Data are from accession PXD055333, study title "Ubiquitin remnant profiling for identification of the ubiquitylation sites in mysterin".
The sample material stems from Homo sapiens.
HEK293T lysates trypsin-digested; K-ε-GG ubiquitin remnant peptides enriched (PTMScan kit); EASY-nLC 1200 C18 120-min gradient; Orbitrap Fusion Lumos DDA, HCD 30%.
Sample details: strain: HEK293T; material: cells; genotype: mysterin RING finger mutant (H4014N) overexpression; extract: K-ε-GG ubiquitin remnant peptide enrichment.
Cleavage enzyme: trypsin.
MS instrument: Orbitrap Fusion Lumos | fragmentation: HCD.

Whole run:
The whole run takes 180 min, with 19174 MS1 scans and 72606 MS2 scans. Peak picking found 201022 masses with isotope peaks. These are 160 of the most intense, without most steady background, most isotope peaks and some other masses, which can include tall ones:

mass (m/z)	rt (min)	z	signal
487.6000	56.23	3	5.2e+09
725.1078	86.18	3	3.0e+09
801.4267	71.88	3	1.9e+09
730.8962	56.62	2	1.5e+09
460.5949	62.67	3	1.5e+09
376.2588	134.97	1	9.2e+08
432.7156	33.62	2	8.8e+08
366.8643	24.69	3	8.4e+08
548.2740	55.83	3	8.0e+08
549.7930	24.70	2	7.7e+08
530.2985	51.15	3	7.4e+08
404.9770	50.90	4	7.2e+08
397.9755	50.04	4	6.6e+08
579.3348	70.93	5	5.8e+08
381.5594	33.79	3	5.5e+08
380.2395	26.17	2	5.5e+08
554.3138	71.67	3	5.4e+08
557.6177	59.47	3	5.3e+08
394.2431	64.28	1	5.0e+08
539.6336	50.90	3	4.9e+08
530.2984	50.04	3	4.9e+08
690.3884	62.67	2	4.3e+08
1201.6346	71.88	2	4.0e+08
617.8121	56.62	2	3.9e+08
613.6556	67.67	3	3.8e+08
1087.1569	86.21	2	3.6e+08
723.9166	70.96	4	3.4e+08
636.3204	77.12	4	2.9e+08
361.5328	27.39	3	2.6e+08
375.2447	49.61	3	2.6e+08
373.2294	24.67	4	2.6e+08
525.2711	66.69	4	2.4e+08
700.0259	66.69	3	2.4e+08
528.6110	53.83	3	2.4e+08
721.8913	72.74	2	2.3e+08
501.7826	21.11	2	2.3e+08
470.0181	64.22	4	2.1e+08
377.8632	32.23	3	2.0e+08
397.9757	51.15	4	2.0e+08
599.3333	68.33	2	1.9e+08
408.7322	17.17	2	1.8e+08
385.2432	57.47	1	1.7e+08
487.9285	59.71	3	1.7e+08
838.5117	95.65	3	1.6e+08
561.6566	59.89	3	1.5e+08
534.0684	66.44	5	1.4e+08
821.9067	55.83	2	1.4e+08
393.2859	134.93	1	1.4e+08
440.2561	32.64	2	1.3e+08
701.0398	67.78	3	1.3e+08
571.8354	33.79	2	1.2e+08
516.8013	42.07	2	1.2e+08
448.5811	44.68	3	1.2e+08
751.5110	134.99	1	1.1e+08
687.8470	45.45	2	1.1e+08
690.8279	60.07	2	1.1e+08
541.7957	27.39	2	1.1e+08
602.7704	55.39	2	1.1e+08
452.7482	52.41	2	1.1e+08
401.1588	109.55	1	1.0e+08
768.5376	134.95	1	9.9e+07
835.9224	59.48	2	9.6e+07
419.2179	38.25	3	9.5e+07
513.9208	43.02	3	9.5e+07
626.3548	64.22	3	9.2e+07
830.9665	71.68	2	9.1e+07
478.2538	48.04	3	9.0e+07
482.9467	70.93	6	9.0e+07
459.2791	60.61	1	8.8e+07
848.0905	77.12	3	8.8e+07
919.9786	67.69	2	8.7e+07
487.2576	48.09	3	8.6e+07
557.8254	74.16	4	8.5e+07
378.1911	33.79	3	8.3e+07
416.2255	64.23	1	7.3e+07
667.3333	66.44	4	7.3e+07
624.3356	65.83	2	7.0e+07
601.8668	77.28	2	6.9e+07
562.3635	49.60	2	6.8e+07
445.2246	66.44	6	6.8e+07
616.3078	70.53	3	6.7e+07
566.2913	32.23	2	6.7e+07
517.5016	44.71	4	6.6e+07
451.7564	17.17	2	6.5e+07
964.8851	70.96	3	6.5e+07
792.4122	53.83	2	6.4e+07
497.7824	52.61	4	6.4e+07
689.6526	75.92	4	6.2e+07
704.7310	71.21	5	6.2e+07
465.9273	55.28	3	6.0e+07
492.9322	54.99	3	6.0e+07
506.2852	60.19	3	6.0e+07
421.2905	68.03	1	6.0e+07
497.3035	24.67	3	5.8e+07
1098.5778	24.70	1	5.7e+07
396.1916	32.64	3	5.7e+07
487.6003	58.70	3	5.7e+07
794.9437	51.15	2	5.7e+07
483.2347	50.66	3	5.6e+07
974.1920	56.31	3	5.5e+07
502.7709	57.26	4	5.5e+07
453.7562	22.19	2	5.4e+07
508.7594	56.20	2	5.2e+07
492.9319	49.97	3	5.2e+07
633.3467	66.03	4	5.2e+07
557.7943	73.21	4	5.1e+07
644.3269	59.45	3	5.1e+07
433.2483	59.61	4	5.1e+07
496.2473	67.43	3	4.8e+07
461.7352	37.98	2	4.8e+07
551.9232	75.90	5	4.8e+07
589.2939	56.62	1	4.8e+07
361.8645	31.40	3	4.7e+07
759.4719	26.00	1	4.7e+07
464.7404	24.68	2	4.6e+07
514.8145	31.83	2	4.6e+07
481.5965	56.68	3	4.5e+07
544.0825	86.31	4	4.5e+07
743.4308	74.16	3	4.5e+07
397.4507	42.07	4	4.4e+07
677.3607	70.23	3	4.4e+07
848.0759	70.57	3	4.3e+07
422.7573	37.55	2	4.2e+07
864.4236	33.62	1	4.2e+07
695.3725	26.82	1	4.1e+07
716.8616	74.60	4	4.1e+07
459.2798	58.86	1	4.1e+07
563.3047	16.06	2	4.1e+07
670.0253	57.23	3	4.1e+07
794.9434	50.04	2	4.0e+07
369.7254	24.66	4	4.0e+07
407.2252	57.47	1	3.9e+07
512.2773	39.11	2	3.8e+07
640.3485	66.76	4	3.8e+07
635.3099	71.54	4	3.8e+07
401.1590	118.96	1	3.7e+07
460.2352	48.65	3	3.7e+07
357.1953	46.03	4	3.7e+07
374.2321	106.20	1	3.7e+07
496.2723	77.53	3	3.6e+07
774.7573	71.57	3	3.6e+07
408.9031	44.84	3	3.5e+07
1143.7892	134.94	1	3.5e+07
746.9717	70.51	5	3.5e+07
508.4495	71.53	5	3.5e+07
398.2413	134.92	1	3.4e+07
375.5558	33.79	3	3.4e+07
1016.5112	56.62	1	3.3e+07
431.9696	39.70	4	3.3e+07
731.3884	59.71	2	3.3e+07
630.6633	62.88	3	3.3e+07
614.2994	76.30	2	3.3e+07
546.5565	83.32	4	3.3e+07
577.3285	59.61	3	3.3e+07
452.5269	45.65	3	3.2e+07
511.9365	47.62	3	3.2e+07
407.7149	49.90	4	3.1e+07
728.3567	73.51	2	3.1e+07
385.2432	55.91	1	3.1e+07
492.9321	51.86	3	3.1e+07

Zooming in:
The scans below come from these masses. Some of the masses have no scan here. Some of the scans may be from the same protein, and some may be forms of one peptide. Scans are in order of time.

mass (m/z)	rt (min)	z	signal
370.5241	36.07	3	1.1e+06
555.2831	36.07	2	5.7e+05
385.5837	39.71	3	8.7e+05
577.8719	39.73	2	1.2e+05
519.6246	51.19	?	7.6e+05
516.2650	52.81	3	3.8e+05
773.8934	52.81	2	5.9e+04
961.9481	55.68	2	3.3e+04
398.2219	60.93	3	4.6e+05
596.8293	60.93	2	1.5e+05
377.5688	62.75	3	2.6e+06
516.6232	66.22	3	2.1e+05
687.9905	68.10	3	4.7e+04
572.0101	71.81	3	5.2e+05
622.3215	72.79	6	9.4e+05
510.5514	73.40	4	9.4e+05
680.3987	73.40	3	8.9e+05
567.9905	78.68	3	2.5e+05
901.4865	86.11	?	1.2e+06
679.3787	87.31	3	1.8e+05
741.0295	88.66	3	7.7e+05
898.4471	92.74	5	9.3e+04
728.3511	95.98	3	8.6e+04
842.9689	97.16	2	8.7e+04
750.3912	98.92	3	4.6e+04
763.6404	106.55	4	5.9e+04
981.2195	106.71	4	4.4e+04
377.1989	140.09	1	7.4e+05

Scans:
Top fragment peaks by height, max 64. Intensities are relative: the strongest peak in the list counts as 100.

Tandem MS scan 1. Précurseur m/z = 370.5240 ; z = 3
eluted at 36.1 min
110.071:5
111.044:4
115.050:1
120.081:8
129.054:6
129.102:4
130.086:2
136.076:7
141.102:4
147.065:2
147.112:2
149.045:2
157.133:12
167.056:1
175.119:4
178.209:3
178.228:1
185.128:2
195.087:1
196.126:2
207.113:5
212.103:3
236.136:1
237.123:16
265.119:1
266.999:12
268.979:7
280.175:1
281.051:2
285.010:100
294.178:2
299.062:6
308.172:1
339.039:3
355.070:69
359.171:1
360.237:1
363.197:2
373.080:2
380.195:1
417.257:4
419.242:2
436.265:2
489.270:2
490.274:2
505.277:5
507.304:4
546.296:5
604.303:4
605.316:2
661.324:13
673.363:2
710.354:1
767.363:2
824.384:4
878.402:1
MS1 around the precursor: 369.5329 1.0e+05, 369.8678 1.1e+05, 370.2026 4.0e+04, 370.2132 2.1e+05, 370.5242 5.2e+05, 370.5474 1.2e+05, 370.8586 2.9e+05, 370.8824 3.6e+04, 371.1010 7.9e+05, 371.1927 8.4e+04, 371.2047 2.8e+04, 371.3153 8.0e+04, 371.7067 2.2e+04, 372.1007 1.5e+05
Ion assignments: {"y1": 175.119, "y2": 417.257, "y3": 546.296, "y4": 661.324, "y5": 824.384, "b2": 185.128, "a2": 157.133, "immonium Y": 136.076}
Candidate: ALTYDEK(+114.04)R (0.90)

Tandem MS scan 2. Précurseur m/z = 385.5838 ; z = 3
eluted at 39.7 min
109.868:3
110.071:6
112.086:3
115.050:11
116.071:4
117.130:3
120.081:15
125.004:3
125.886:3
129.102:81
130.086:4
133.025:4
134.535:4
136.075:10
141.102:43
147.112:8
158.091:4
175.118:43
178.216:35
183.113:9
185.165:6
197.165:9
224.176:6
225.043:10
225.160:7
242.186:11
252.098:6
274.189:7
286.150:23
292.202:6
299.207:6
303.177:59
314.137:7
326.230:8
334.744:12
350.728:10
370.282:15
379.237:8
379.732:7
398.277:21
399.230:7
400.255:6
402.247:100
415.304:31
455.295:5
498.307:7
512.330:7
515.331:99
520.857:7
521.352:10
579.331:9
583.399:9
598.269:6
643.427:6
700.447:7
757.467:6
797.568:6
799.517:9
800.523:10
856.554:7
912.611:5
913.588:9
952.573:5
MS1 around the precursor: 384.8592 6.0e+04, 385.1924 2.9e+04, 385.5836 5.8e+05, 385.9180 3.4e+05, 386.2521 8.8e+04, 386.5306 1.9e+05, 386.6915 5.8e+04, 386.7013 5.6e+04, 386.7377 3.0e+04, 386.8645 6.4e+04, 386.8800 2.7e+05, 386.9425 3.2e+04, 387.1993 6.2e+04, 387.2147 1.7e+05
Ion assignments: {"y1": 175.118, "y2": 303.177, "y3": 402.247, "y4": 515.331, "y5": 757.467, "y5^2": 379.237, "b2": 242.186, "b3": 299.207, "b4": 398.277, "y1-17": 158.091, "y2-17": 286.150, "y4-17": 498.307, "b2-18": 224.176, "b2-17": 225.160, "b3-18^2": 141.102, "a4": 370.282, "int(VK(+114.04)L)": 455.295, "immonium R-17": 112.086}
Candidate: KLGVK(+114.04)LVQR (0.99)

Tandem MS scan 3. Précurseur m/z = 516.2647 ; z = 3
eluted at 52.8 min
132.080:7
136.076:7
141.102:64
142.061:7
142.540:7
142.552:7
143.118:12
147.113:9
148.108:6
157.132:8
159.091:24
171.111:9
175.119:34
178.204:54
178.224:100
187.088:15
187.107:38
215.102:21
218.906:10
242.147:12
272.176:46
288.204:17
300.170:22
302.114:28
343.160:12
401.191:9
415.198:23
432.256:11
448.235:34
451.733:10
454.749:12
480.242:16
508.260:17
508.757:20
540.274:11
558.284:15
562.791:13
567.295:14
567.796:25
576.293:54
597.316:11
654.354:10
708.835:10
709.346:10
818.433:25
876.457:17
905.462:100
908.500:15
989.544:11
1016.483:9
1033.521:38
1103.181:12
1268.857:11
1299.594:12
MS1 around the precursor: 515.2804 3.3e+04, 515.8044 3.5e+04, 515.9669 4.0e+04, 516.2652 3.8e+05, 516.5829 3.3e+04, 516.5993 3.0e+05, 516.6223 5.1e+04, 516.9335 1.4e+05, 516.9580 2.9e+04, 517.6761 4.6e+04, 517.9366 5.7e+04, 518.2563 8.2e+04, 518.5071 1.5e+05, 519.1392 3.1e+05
Ion assignments: {"y1": 175.119, "y2": 288.204, "y3": 448.235, "y4": 576.293, "y5": 818.433, "y6": 905.462, "y7": 1033.521, "b2": 300.170, "b3": 415.198, "y7-17": 1016.483, "y7-18^2": 508.260, "y7-17^2": 508.757, "y8-17^2": 558.284, "y10-17^2": 708.835, "a2": 272.176, "int(DV-28)": 187.107, "int(DV)": 215.102, "int(WD)": 302.114, "int(DVQ)": 343.160, "immonium W": 159.091}
Candidate: LWDVQSK(+114.04)QC(+57.02)IR (0.99)

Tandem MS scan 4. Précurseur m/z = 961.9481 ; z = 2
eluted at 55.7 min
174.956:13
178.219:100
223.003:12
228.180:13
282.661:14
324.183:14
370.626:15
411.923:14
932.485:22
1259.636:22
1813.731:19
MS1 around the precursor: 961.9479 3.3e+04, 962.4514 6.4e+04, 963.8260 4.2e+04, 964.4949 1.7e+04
Ion assignments: {"y7": 932.485, "y10": 1259.636}
Candidate: IMC(+57.02)C(+57.02)VAQQASEK(+114.04)IDR (0.60); alternatively something unlisted (0.40)

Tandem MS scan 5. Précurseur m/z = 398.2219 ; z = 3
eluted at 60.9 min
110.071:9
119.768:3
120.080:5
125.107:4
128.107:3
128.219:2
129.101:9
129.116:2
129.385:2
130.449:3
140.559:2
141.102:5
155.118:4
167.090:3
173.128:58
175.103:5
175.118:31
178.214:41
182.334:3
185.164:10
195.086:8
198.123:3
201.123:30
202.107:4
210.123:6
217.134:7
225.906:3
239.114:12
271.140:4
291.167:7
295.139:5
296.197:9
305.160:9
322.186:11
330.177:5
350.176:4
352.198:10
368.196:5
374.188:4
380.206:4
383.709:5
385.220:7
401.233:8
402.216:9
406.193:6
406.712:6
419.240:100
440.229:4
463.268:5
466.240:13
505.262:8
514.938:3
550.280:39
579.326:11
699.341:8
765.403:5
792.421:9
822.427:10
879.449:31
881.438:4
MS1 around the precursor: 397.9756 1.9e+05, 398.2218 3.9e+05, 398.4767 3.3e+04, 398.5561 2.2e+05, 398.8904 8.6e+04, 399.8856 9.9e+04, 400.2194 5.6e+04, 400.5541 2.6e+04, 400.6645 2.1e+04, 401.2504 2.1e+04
Ion assignments: {"y1": 175.118, "y2": 322.186, "y3": 419.240, "y3^2": 210.123, "y4": 550.280, "y5": 792.421, "y6": 879.449, "y6^2": 440.229, "b2": 201.123, "b4": 401.233, "y2-17": 305.160, "y3-17": 402.216, "b3-18": 296.197, "a2": 173.128, "int(SK(+114.04))": 330.177, "int(K(+114.04)M)": 374.188, "immonium F": 120.080}
Candidate: LSLSK(+114.04)MPFR (0.99)

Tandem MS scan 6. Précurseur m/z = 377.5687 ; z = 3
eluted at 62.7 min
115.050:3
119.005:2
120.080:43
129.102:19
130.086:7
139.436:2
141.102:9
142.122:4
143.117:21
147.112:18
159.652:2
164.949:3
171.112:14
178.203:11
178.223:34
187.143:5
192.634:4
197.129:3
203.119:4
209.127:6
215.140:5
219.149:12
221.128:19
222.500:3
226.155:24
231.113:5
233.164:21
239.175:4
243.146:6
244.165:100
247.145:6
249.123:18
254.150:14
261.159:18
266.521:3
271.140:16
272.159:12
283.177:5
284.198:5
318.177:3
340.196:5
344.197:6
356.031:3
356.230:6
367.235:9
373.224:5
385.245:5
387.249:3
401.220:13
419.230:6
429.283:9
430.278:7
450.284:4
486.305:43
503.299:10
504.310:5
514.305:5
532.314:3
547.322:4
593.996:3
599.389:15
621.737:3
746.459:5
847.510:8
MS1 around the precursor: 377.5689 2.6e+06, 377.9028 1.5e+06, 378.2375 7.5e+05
Ion assignments: {"y1": 147.112, "y2": 244.165, "y3": 486.305, "y4": 599.389, "y5": 746.459, "y6": 847.510, "b2": 171.112, "b3": 284.198, "b4": 385.245, "b5": 532.314, "y1-18": 129.102, "y1-17": 130.086, "y2-18": 226.155, "b4-18": 367.235, "b5-18": 514.305, "a2": 143.117, "int(LT-28)": 187.143, "int(LT-18)": 197.129, "int(LT)": 215.140, "int(TF-28)": 221.128, "int(TF-18)": 231.113, "int(FL-28)": 233.164, "int(TF)": 249.123, "int(GLT-18)": 254.150, "int(FL)": 261.159, "int(GLT)": 272.159, "int(K(+114.04)P)": 340.196, "int(LK(+114.04))": 356.230, "int(GLTF)": 419.230, "int(FLK(+114.04))": 503.299, "immonium F": 120.080}
Candidate: LGLTFLK(+114.04)PK (0.99)

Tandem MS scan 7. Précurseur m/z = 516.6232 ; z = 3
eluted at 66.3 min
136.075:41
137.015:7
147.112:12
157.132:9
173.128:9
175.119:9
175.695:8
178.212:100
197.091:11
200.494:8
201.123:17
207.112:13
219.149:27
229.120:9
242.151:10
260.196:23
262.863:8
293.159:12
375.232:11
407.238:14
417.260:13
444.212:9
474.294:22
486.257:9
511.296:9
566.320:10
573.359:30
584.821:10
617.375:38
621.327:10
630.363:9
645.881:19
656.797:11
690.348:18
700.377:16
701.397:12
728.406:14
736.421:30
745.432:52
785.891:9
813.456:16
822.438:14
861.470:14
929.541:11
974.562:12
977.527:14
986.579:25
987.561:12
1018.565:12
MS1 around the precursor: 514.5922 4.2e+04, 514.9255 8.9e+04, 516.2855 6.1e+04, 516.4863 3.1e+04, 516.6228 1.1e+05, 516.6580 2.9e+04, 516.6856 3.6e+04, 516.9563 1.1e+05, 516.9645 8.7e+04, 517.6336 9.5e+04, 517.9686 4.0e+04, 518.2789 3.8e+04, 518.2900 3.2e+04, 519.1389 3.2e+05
Ion assignments: {"y1": 175.119, "y2": 417.260, "y4": 617.375, "y5": 745.432, "y7": 929.541, "y8": 986.579, "b7": 690.348, "y5-17": 728.406, "a2": 219.149, "int(IGA)": 242.151}
Candidate: VFSDIGAIQSLK(+114.04)R (0.99)

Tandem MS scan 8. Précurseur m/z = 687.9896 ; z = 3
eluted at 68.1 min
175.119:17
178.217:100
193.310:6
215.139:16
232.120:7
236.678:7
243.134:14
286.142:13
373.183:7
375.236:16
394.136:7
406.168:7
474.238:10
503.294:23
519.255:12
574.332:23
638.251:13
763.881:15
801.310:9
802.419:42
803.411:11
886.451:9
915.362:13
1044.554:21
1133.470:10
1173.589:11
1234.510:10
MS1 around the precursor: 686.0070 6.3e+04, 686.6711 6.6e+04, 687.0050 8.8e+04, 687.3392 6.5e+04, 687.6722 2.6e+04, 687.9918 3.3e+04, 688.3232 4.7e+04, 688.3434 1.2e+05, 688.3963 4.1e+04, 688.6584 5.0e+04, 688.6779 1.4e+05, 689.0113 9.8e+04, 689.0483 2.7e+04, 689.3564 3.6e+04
Ion assignments: {"y1": 175.119, "y5": 638.251, "y6": 801.310, "y7": 915.362, "y9": 1133.470, "y10": 1234.510, "b2": 243.134, "a2": 215.139}
Candidate: ELTELK(+114.04)TFANYSTC(+57.02)DR (0.90)

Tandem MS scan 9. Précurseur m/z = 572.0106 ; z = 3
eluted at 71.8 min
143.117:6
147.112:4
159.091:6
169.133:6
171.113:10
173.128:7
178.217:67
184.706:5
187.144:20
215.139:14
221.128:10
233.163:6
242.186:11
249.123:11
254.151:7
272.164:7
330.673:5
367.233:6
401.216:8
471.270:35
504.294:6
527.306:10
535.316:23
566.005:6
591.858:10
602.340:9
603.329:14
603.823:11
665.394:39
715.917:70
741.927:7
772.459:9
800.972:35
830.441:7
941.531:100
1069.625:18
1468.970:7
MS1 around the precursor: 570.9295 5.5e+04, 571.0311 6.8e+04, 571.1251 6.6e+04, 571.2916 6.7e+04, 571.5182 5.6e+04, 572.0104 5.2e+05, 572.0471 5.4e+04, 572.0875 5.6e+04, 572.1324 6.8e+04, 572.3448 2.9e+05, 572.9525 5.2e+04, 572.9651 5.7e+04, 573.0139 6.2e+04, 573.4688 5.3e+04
Ion assignments: {"y5": 602.340, "y7": 941.531, "y7^2": 471.270, "y8": 1069.625, "y8^2": 535.316, "y9^2": 591.858, "y10^2": 665.394, "y11^2": 715.917, "y12^2": 772.459, "y13^2": 800.972, "b2": 171.113, "b4-18": 367.233, "a2": 143.117, "prec-18^3": 566.005, "int(LT-28)": 187.144, "int(LT)": 215.139, "int(TF-28)": 221.128, "int(LK)": 242.186, "int(TF)": 249.123, "immonium W": 159.091}
Candidate: LGLTFLKPK(+114.04)VAAWR (0.99)

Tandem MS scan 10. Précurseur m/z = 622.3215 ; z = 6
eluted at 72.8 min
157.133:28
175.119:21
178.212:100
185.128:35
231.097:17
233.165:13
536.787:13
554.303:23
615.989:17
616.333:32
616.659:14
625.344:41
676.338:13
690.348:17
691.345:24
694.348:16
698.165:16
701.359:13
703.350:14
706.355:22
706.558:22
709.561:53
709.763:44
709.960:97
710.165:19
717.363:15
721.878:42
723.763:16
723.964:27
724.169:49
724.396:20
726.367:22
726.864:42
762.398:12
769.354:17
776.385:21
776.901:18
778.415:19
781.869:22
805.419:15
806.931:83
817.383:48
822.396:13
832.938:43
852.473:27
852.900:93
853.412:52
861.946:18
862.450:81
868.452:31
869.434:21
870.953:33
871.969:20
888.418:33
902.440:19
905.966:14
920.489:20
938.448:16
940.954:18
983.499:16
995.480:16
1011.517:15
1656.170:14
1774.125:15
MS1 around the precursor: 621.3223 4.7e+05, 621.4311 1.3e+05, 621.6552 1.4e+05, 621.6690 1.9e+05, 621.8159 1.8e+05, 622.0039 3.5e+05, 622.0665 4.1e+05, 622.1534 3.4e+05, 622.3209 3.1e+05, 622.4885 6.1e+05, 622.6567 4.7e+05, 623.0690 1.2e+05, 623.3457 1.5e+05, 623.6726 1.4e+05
Ion assignments: {"y1": 175.119, "y5": 694.348, "y6": 822.396, "y8^2": 536.787, "y10^2": 721.878, "y11^2": 778.415, "y12^2": 806.931, "y13^2": 870.953, "y14^2": 920.489, "b2": 185.128, "y5-18": 676.338, "y13-18^2": 861.946, "y16-17^2": 1011.517, "b8-18": 862.450, "a2": 157.133}
Candidate: LAAQENRPVTDHLDEQAVQGLK(+114.04)QIHQQLYDR isolated at M+1 (0.90)

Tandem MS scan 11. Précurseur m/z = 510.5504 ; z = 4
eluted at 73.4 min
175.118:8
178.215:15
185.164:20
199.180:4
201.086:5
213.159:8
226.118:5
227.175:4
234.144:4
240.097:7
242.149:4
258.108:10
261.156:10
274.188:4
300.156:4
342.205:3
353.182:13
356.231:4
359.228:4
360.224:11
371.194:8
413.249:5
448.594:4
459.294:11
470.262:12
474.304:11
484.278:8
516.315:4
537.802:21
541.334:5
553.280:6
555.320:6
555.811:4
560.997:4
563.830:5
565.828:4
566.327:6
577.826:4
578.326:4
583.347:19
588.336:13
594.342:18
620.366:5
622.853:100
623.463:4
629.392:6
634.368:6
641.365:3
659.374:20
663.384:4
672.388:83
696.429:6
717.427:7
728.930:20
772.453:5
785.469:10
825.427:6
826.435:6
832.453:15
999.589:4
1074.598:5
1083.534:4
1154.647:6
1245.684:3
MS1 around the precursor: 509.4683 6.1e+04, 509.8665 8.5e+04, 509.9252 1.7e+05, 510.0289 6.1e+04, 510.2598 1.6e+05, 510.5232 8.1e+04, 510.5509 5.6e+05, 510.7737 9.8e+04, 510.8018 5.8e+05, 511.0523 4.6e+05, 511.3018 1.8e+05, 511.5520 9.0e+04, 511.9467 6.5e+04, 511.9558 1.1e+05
Ion assignments: {"y1": 175.118, "y2": 274.188, "y4": 474.304, "y6": 717.427, "y7": 832.453, "y8": 1074.598, "y8^2": 537.802, "y9^2": 594.342, "y10^2": 622.853, "y11^2": 672.388, "y11^3": 448.594, "y12^2": 728.930, "y13^2": 785.469, "b2": 213.159, "b3": 342.205, "b4": 470.262, "b5": 583.347, "b6": 696.429, "y3-17": 356.231, "y11-18^2": 663.384, "a2": 185.164, "int(LL-28)": 199.180, "int(LL)": 227.175, "int(EQ-18)": 240.097, "int(QL)": 242.149, "int(EQ)": 258.108, "int(IEQ-18)": 353.182, "int(IEQ)": 371.194, "int(GLK(+114.04))": 413.249, "int(IEQL)": 484.278}
Candidate: VIEQLLVGLK(+114.04)DKDTVVR (0.99)

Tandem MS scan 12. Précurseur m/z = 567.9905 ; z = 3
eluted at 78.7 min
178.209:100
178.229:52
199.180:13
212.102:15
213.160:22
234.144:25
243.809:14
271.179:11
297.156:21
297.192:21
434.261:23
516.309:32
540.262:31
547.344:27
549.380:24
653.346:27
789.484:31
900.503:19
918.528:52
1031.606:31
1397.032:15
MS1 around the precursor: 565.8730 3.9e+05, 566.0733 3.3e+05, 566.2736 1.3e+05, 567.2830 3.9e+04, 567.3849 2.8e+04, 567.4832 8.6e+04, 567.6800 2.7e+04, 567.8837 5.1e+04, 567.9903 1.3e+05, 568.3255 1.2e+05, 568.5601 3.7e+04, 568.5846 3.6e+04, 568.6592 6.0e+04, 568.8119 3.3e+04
Ion assignments: {"y2": 234.144, "y4": 434.261, "y5": 547.344, "y6": 789.484, "y7": 918.528, "y8": 1031.606, "y8^2": 516.309, "y7-18": 900.503, "b5-18": 540.262, "b6-18": 653.346, "a3": 271.179, "int(VL)": 213.160}
Candidate: QAVC(+57.02)VLIEK(+114.04)LSLSK (0.90)

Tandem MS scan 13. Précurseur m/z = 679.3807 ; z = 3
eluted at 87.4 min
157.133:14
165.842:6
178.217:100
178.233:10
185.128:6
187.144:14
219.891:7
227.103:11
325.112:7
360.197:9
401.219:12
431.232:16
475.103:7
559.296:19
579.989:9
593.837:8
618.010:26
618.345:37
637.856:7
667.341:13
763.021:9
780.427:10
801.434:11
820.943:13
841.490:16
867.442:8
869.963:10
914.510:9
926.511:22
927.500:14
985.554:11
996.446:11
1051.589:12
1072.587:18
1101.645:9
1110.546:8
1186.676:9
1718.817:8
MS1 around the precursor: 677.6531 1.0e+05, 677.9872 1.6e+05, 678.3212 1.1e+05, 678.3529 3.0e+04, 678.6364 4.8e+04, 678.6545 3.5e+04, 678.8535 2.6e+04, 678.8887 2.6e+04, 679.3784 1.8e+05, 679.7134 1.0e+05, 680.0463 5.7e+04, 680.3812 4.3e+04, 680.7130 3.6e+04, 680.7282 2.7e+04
Ion assignments: {"y4": 360.197, "y5": 431.232, "y6": 559.296, "y7": 801.434, "y7^2": 401.219, "y8": 914.510, "y9": 985.554, "y10": 1072.587, "y17^2": 926.511, "y17^3": 618.010, "b2": 185.128, "b7": 780.427, "b10": 1051.589, "a2": 157.133, "int(PELQQA)": 667.341, "y17^3+i": 618.345}
Candidate: ALPELQQALSALK(+114.04)QAGGAR (0.99)

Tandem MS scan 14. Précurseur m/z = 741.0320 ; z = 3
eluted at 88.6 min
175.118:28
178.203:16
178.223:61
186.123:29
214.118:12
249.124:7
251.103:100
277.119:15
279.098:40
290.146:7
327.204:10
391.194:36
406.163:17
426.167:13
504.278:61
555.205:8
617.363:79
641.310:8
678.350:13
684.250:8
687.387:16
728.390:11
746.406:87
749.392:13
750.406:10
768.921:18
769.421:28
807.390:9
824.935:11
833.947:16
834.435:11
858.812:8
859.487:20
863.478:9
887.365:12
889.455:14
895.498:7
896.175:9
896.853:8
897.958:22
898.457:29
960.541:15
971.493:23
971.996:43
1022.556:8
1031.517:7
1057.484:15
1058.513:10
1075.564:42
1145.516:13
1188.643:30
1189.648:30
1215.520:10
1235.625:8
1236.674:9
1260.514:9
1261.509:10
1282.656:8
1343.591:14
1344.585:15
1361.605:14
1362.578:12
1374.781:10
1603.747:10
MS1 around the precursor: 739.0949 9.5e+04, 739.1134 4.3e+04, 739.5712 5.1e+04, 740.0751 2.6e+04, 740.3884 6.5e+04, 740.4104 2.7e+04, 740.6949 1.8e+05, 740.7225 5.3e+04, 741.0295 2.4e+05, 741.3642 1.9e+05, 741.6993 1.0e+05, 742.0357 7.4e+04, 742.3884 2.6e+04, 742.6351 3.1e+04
Ion assignments: no ion series assigned
Candidate: none found
Several fragments fit a peptide of similar m/z: DYFEEYGKIDTIEIITDR, charge 3, m/z 740.70; its peaks: y1 175.118, b2 279.098, y2 290.146, y3 391.194, b3 426.167, y4 504.278, b4 555.205, y5 617.363, b5 684.250, y6 746.406, y7 859.487, y8 960.541, y9 1075.564, b9 1145.516, y10 1188.643

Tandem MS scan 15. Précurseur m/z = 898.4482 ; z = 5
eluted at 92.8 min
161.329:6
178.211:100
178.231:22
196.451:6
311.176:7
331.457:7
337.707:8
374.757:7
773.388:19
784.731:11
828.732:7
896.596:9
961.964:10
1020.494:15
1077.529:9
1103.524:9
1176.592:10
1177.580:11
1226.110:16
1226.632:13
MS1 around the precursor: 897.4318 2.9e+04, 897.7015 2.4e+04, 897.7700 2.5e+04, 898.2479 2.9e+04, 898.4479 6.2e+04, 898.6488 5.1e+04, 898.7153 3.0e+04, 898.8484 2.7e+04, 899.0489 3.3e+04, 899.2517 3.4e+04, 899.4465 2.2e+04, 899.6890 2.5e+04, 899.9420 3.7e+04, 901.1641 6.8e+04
Ion assignments: {"y7": 773.388, "y16^2": 961.964, "b18^2": 1020.494, "b21^2": 1176.592, "b21^3": 784.731, "b22^2": 1226.110}
Candidate: LGLHQQGSEPSYLDRTEQLQAVLC(+57.02)STMEK(+114.04)SVLGGQDQLR isolated at M+2 (0.60); alternatively something unlisted (0.40)

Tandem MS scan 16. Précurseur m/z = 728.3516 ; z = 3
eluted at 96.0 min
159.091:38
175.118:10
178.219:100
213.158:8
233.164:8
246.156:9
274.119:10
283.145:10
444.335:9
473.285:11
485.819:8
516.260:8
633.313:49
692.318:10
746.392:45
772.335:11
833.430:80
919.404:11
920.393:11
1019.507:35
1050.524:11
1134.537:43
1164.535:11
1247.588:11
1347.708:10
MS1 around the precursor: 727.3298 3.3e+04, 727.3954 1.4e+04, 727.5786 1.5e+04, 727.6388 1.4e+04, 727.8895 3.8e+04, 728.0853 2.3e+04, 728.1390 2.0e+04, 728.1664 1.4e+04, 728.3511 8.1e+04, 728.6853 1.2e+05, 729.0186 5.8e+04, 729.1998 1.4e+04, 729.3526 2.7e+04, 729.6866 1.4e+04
Ion assignments: {"y1": 175.118, "y2": 246.156, "y4": 473.285, "y5": 633.313, "y6": 746.392, "y7": 833.430, "y8": 1019.507, "y9": 1134.537, "b9": 1164.535, "b6-17": 772.335, "b7-17": 919.404, "int(WS)": 274.119, "immonium W": 159.091}
Candidate: QSK(+114.04)MAEFLDWSLC(+57.02)NLAR (0.99)

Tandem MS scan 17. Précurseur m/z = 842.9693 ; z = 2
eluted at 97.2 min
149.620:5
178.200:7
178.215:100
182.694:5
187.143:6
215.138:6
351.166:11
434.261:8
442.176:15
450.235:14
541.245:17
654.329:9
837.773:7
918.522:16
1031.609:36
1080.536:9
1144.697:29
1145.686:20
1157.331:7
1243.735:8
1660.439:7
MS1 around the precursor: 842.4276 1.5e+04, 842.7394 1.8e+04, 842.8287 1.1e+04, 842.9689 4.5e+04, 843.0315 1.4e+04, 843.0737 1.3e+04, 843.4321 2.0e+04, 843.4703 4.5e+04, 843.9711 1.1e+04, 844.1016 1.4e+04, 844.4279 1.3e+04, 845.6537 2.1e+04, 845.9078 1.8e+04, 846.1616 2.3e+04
Against scan 12, the neutral mass is about 17.03 Da lighter. The peaks in common include that scan's y4, y7 and y8.
Ion assignments: {"y4": 434.261, "y7": 918.522, "y8": 1031.609, "y9": 1144.697, "b4": 442.176, "b5": 541.245, "b6": 654.329}
Candidate: (-17.03)-QAVC(+57.02)VLIEK(+114.04)LSLSK (0.90)

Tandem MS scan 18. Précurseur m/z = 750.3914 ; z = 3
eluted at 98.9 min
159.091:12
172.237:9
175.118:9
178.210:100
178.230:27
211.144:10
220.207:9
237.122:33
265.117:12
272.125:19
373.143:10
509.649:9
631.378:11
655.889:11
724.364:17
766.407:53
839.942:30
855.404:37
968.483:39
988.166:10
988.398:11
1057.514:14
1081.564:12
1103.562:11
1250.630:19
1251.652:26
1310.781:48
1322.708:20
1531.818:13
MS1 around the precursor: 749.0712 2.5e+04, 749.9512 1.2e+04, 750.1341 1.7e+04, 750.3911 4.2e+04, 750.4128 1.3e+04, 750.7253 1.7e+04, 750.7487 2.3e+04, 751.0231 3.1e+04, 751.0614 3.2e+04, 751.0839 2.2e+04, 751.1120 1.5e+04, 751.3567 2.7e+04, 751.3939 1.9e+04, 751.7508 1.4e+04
Ion assignments: {"y1": 175.118, "y8": 1103.562, "y9": 1250.630, "y12": 1531.818, "y12^2": 766.407, "y13^2": 839.942, "b3": 272.125, "immonium W": 159.091}
Candidate: AAEWLFPLAFSK(+114.04)EDELLR (0.90)

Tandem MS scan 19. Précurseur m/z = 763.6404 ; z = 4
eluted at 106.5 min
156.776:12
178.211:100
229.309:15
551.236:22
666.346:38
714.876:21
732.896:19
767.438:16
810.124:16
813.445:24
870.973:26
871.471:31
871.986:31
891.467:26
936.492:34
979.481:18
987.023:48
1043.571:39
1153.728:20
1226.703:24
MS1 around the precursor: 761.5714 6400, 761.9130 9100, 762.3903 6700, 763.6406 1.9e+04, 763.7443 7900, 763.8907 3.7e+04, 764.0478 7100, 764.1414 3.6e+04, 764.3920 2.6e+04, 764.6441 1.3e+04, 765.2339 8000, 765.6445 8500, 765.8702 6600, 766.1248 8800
Ion assignments: {"y10": 1226.703, "y14^2": 813.445, "y15^2": 870.973, "y16^2": 936.492, "y17^2": 987.023, "y18^2": 1043.571, "b5": 551.236, "y15^2+i": 871.471}
Candidate: SSFQTMQGVITMDGTLQALAQIFK(+114.04)HGK (0.75); alternatively SSFQTMQGVITMDGTLQALAQIFKHGK(+114.04) (0.15)
Same sequence; the site is what is uncertain.

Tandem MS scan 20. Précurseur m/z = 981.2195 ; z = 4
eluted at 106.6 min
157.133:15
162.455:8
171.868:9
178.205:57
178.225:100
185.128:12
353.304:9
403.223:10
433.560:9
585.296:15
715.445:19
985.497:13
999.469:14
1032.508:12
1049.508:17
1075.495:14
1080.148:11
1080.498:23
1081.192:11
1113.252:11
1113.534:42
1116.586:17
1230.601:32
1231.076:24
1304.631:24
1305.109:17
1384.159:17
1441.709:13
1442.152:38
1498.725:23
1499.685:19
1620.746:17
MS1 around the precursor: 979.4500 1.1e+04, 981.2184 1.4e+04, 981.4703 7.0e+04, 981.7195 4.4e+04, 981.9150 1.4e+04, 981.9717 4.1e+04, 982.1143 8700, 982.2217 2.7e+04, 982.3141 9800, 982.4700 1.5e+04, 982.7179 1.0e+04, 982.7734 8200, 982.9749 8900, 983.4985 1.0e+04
Ion assignments: {"y11": 1116.586, "y18^2": 1049.508, "y19^2": 1113.534, "y21^2": 1230.601, "y23^2": 1384.159, "b2": 185.128, "b6": 585.296, "y9-17": 985.497, "a2": 157.133}
Candidate: ALADDVVGSVLDC(+57.02)FSFQETDK(+114.04)AWHGGC(+57.02)LALAELGR (0.60); alternatively something unlisted (0.40)

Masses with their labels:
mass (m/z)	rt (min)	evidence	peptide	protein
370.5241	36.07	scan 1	ALTYDEK(+114.04)R	TBCD
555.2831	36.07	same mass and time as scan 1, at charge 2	ALTYDEK(+114.04)R	TBCD
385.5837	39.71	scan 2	KLGVK(+114.04)LVQR	TBCD
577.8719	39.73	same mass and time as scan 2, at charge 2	KLGVK(+114.04)LVQR	TBCD
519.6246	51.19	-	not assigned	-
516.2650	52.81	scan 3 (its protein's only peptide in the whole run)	LWDVQSK(+114.04)QC(+57.02)IR	WDR18 (rests on one peptide)
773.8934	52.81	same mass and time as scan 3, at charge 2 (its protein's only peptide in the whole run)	LWDVQSK(+114.04)QC(+57.02)IR	WDR18 (rests on one peptide)
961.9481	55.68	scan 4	IMC(+57.02)C(+57.02)VAQQASEK(+114.04)IDR (uncertain)	TBCD, if the peptide is right
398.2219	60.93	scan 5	LSLSK(+114.04)MPFR	TBCD
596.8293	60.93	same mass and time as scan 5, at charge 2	LSLSK(+114.04)MPFR	TBCD
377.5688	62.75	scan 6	LGLTFLK(+114.04)PK	TBCD
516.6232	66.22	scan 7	VFSDIGAIQSLK(+114.04)R	SARM1
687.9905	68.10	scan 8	ELTELK(+114.04)TFANYSTC(+57.02)DR	SARM1
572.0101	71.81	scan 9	LGLTFLKPK(+114.04)VAAWR	TBCD
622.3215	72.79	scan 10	LAAQENRPVTDHLDEQAVQGLK(+114.04)QIHQQLYDR isolated at M+1	TBCD
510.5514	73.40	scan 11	VIEQLLVGLK(+114.04)DKDTVVR	TBCD
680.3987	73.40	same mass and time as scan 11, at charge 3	VIEQLLVGLK(+114.04)DKDTVVR	TBCD
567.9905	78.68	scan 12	QAVC(+57.02)VLIEK(+114.04)LSLSK	TBCD
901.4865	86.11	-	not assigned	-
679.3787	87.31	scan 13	ALPELQQALSALK(+114.04)QAGGAR	SARM1
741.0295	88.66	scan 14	not assigned	-
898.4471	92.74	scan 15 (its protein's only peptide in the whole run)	LGLHQQGSEPSYLDRTEQLQAVLC(+57.02)STMEK(+114.04)SVLGGQDQLR isolated at M+2 (uncertain)	WDR18, if the peptide is right (rests on one peptide)
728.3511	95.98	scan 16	QSK(+114.04)MAEFLDWSLC(+57.02)NLAR	TBCD
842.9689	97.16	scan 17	(-17.03)-QAVC(+57.02)VLIEK(+114.04)LSLSK	TBCD
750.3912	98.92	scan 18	AAEWLFPLAFSK(+114.04)EDELLR	SARM1
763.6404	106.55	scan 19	SSFQTMQGVITMDGTLQALAQIFK(+114.04)HGK (site uncertain)	TBCD
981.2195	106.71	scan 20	ALADDVVGSVLDC(+57.02)FSFQETDK(+114.04)AWHGGC(+57.02)LALAELGR (uncertain)	TBCD, if the peptide is right
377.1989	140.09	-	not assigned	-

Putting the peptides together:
- Scans 1, 2, 5, 6, 9, 10, 11, 12, 16, 17 and 19: 10 peptides of Tubulin-specific chaperone D (TBCD, Q9BTW9). These scans cover residues 222-265, 295-317, 361-377, 447-454, 635-665 and 678-695 of its 1192 residues. Scans 4 and 20 may belong here too.
- Scans 7, 8, 13 and 18: 4 peptides of NAD(+) hydrolase SARM1 (SARM1, Q6SZW1). These scans cover residues 68-86, 250-267, 364-376 and 469-484 of its 724 residues.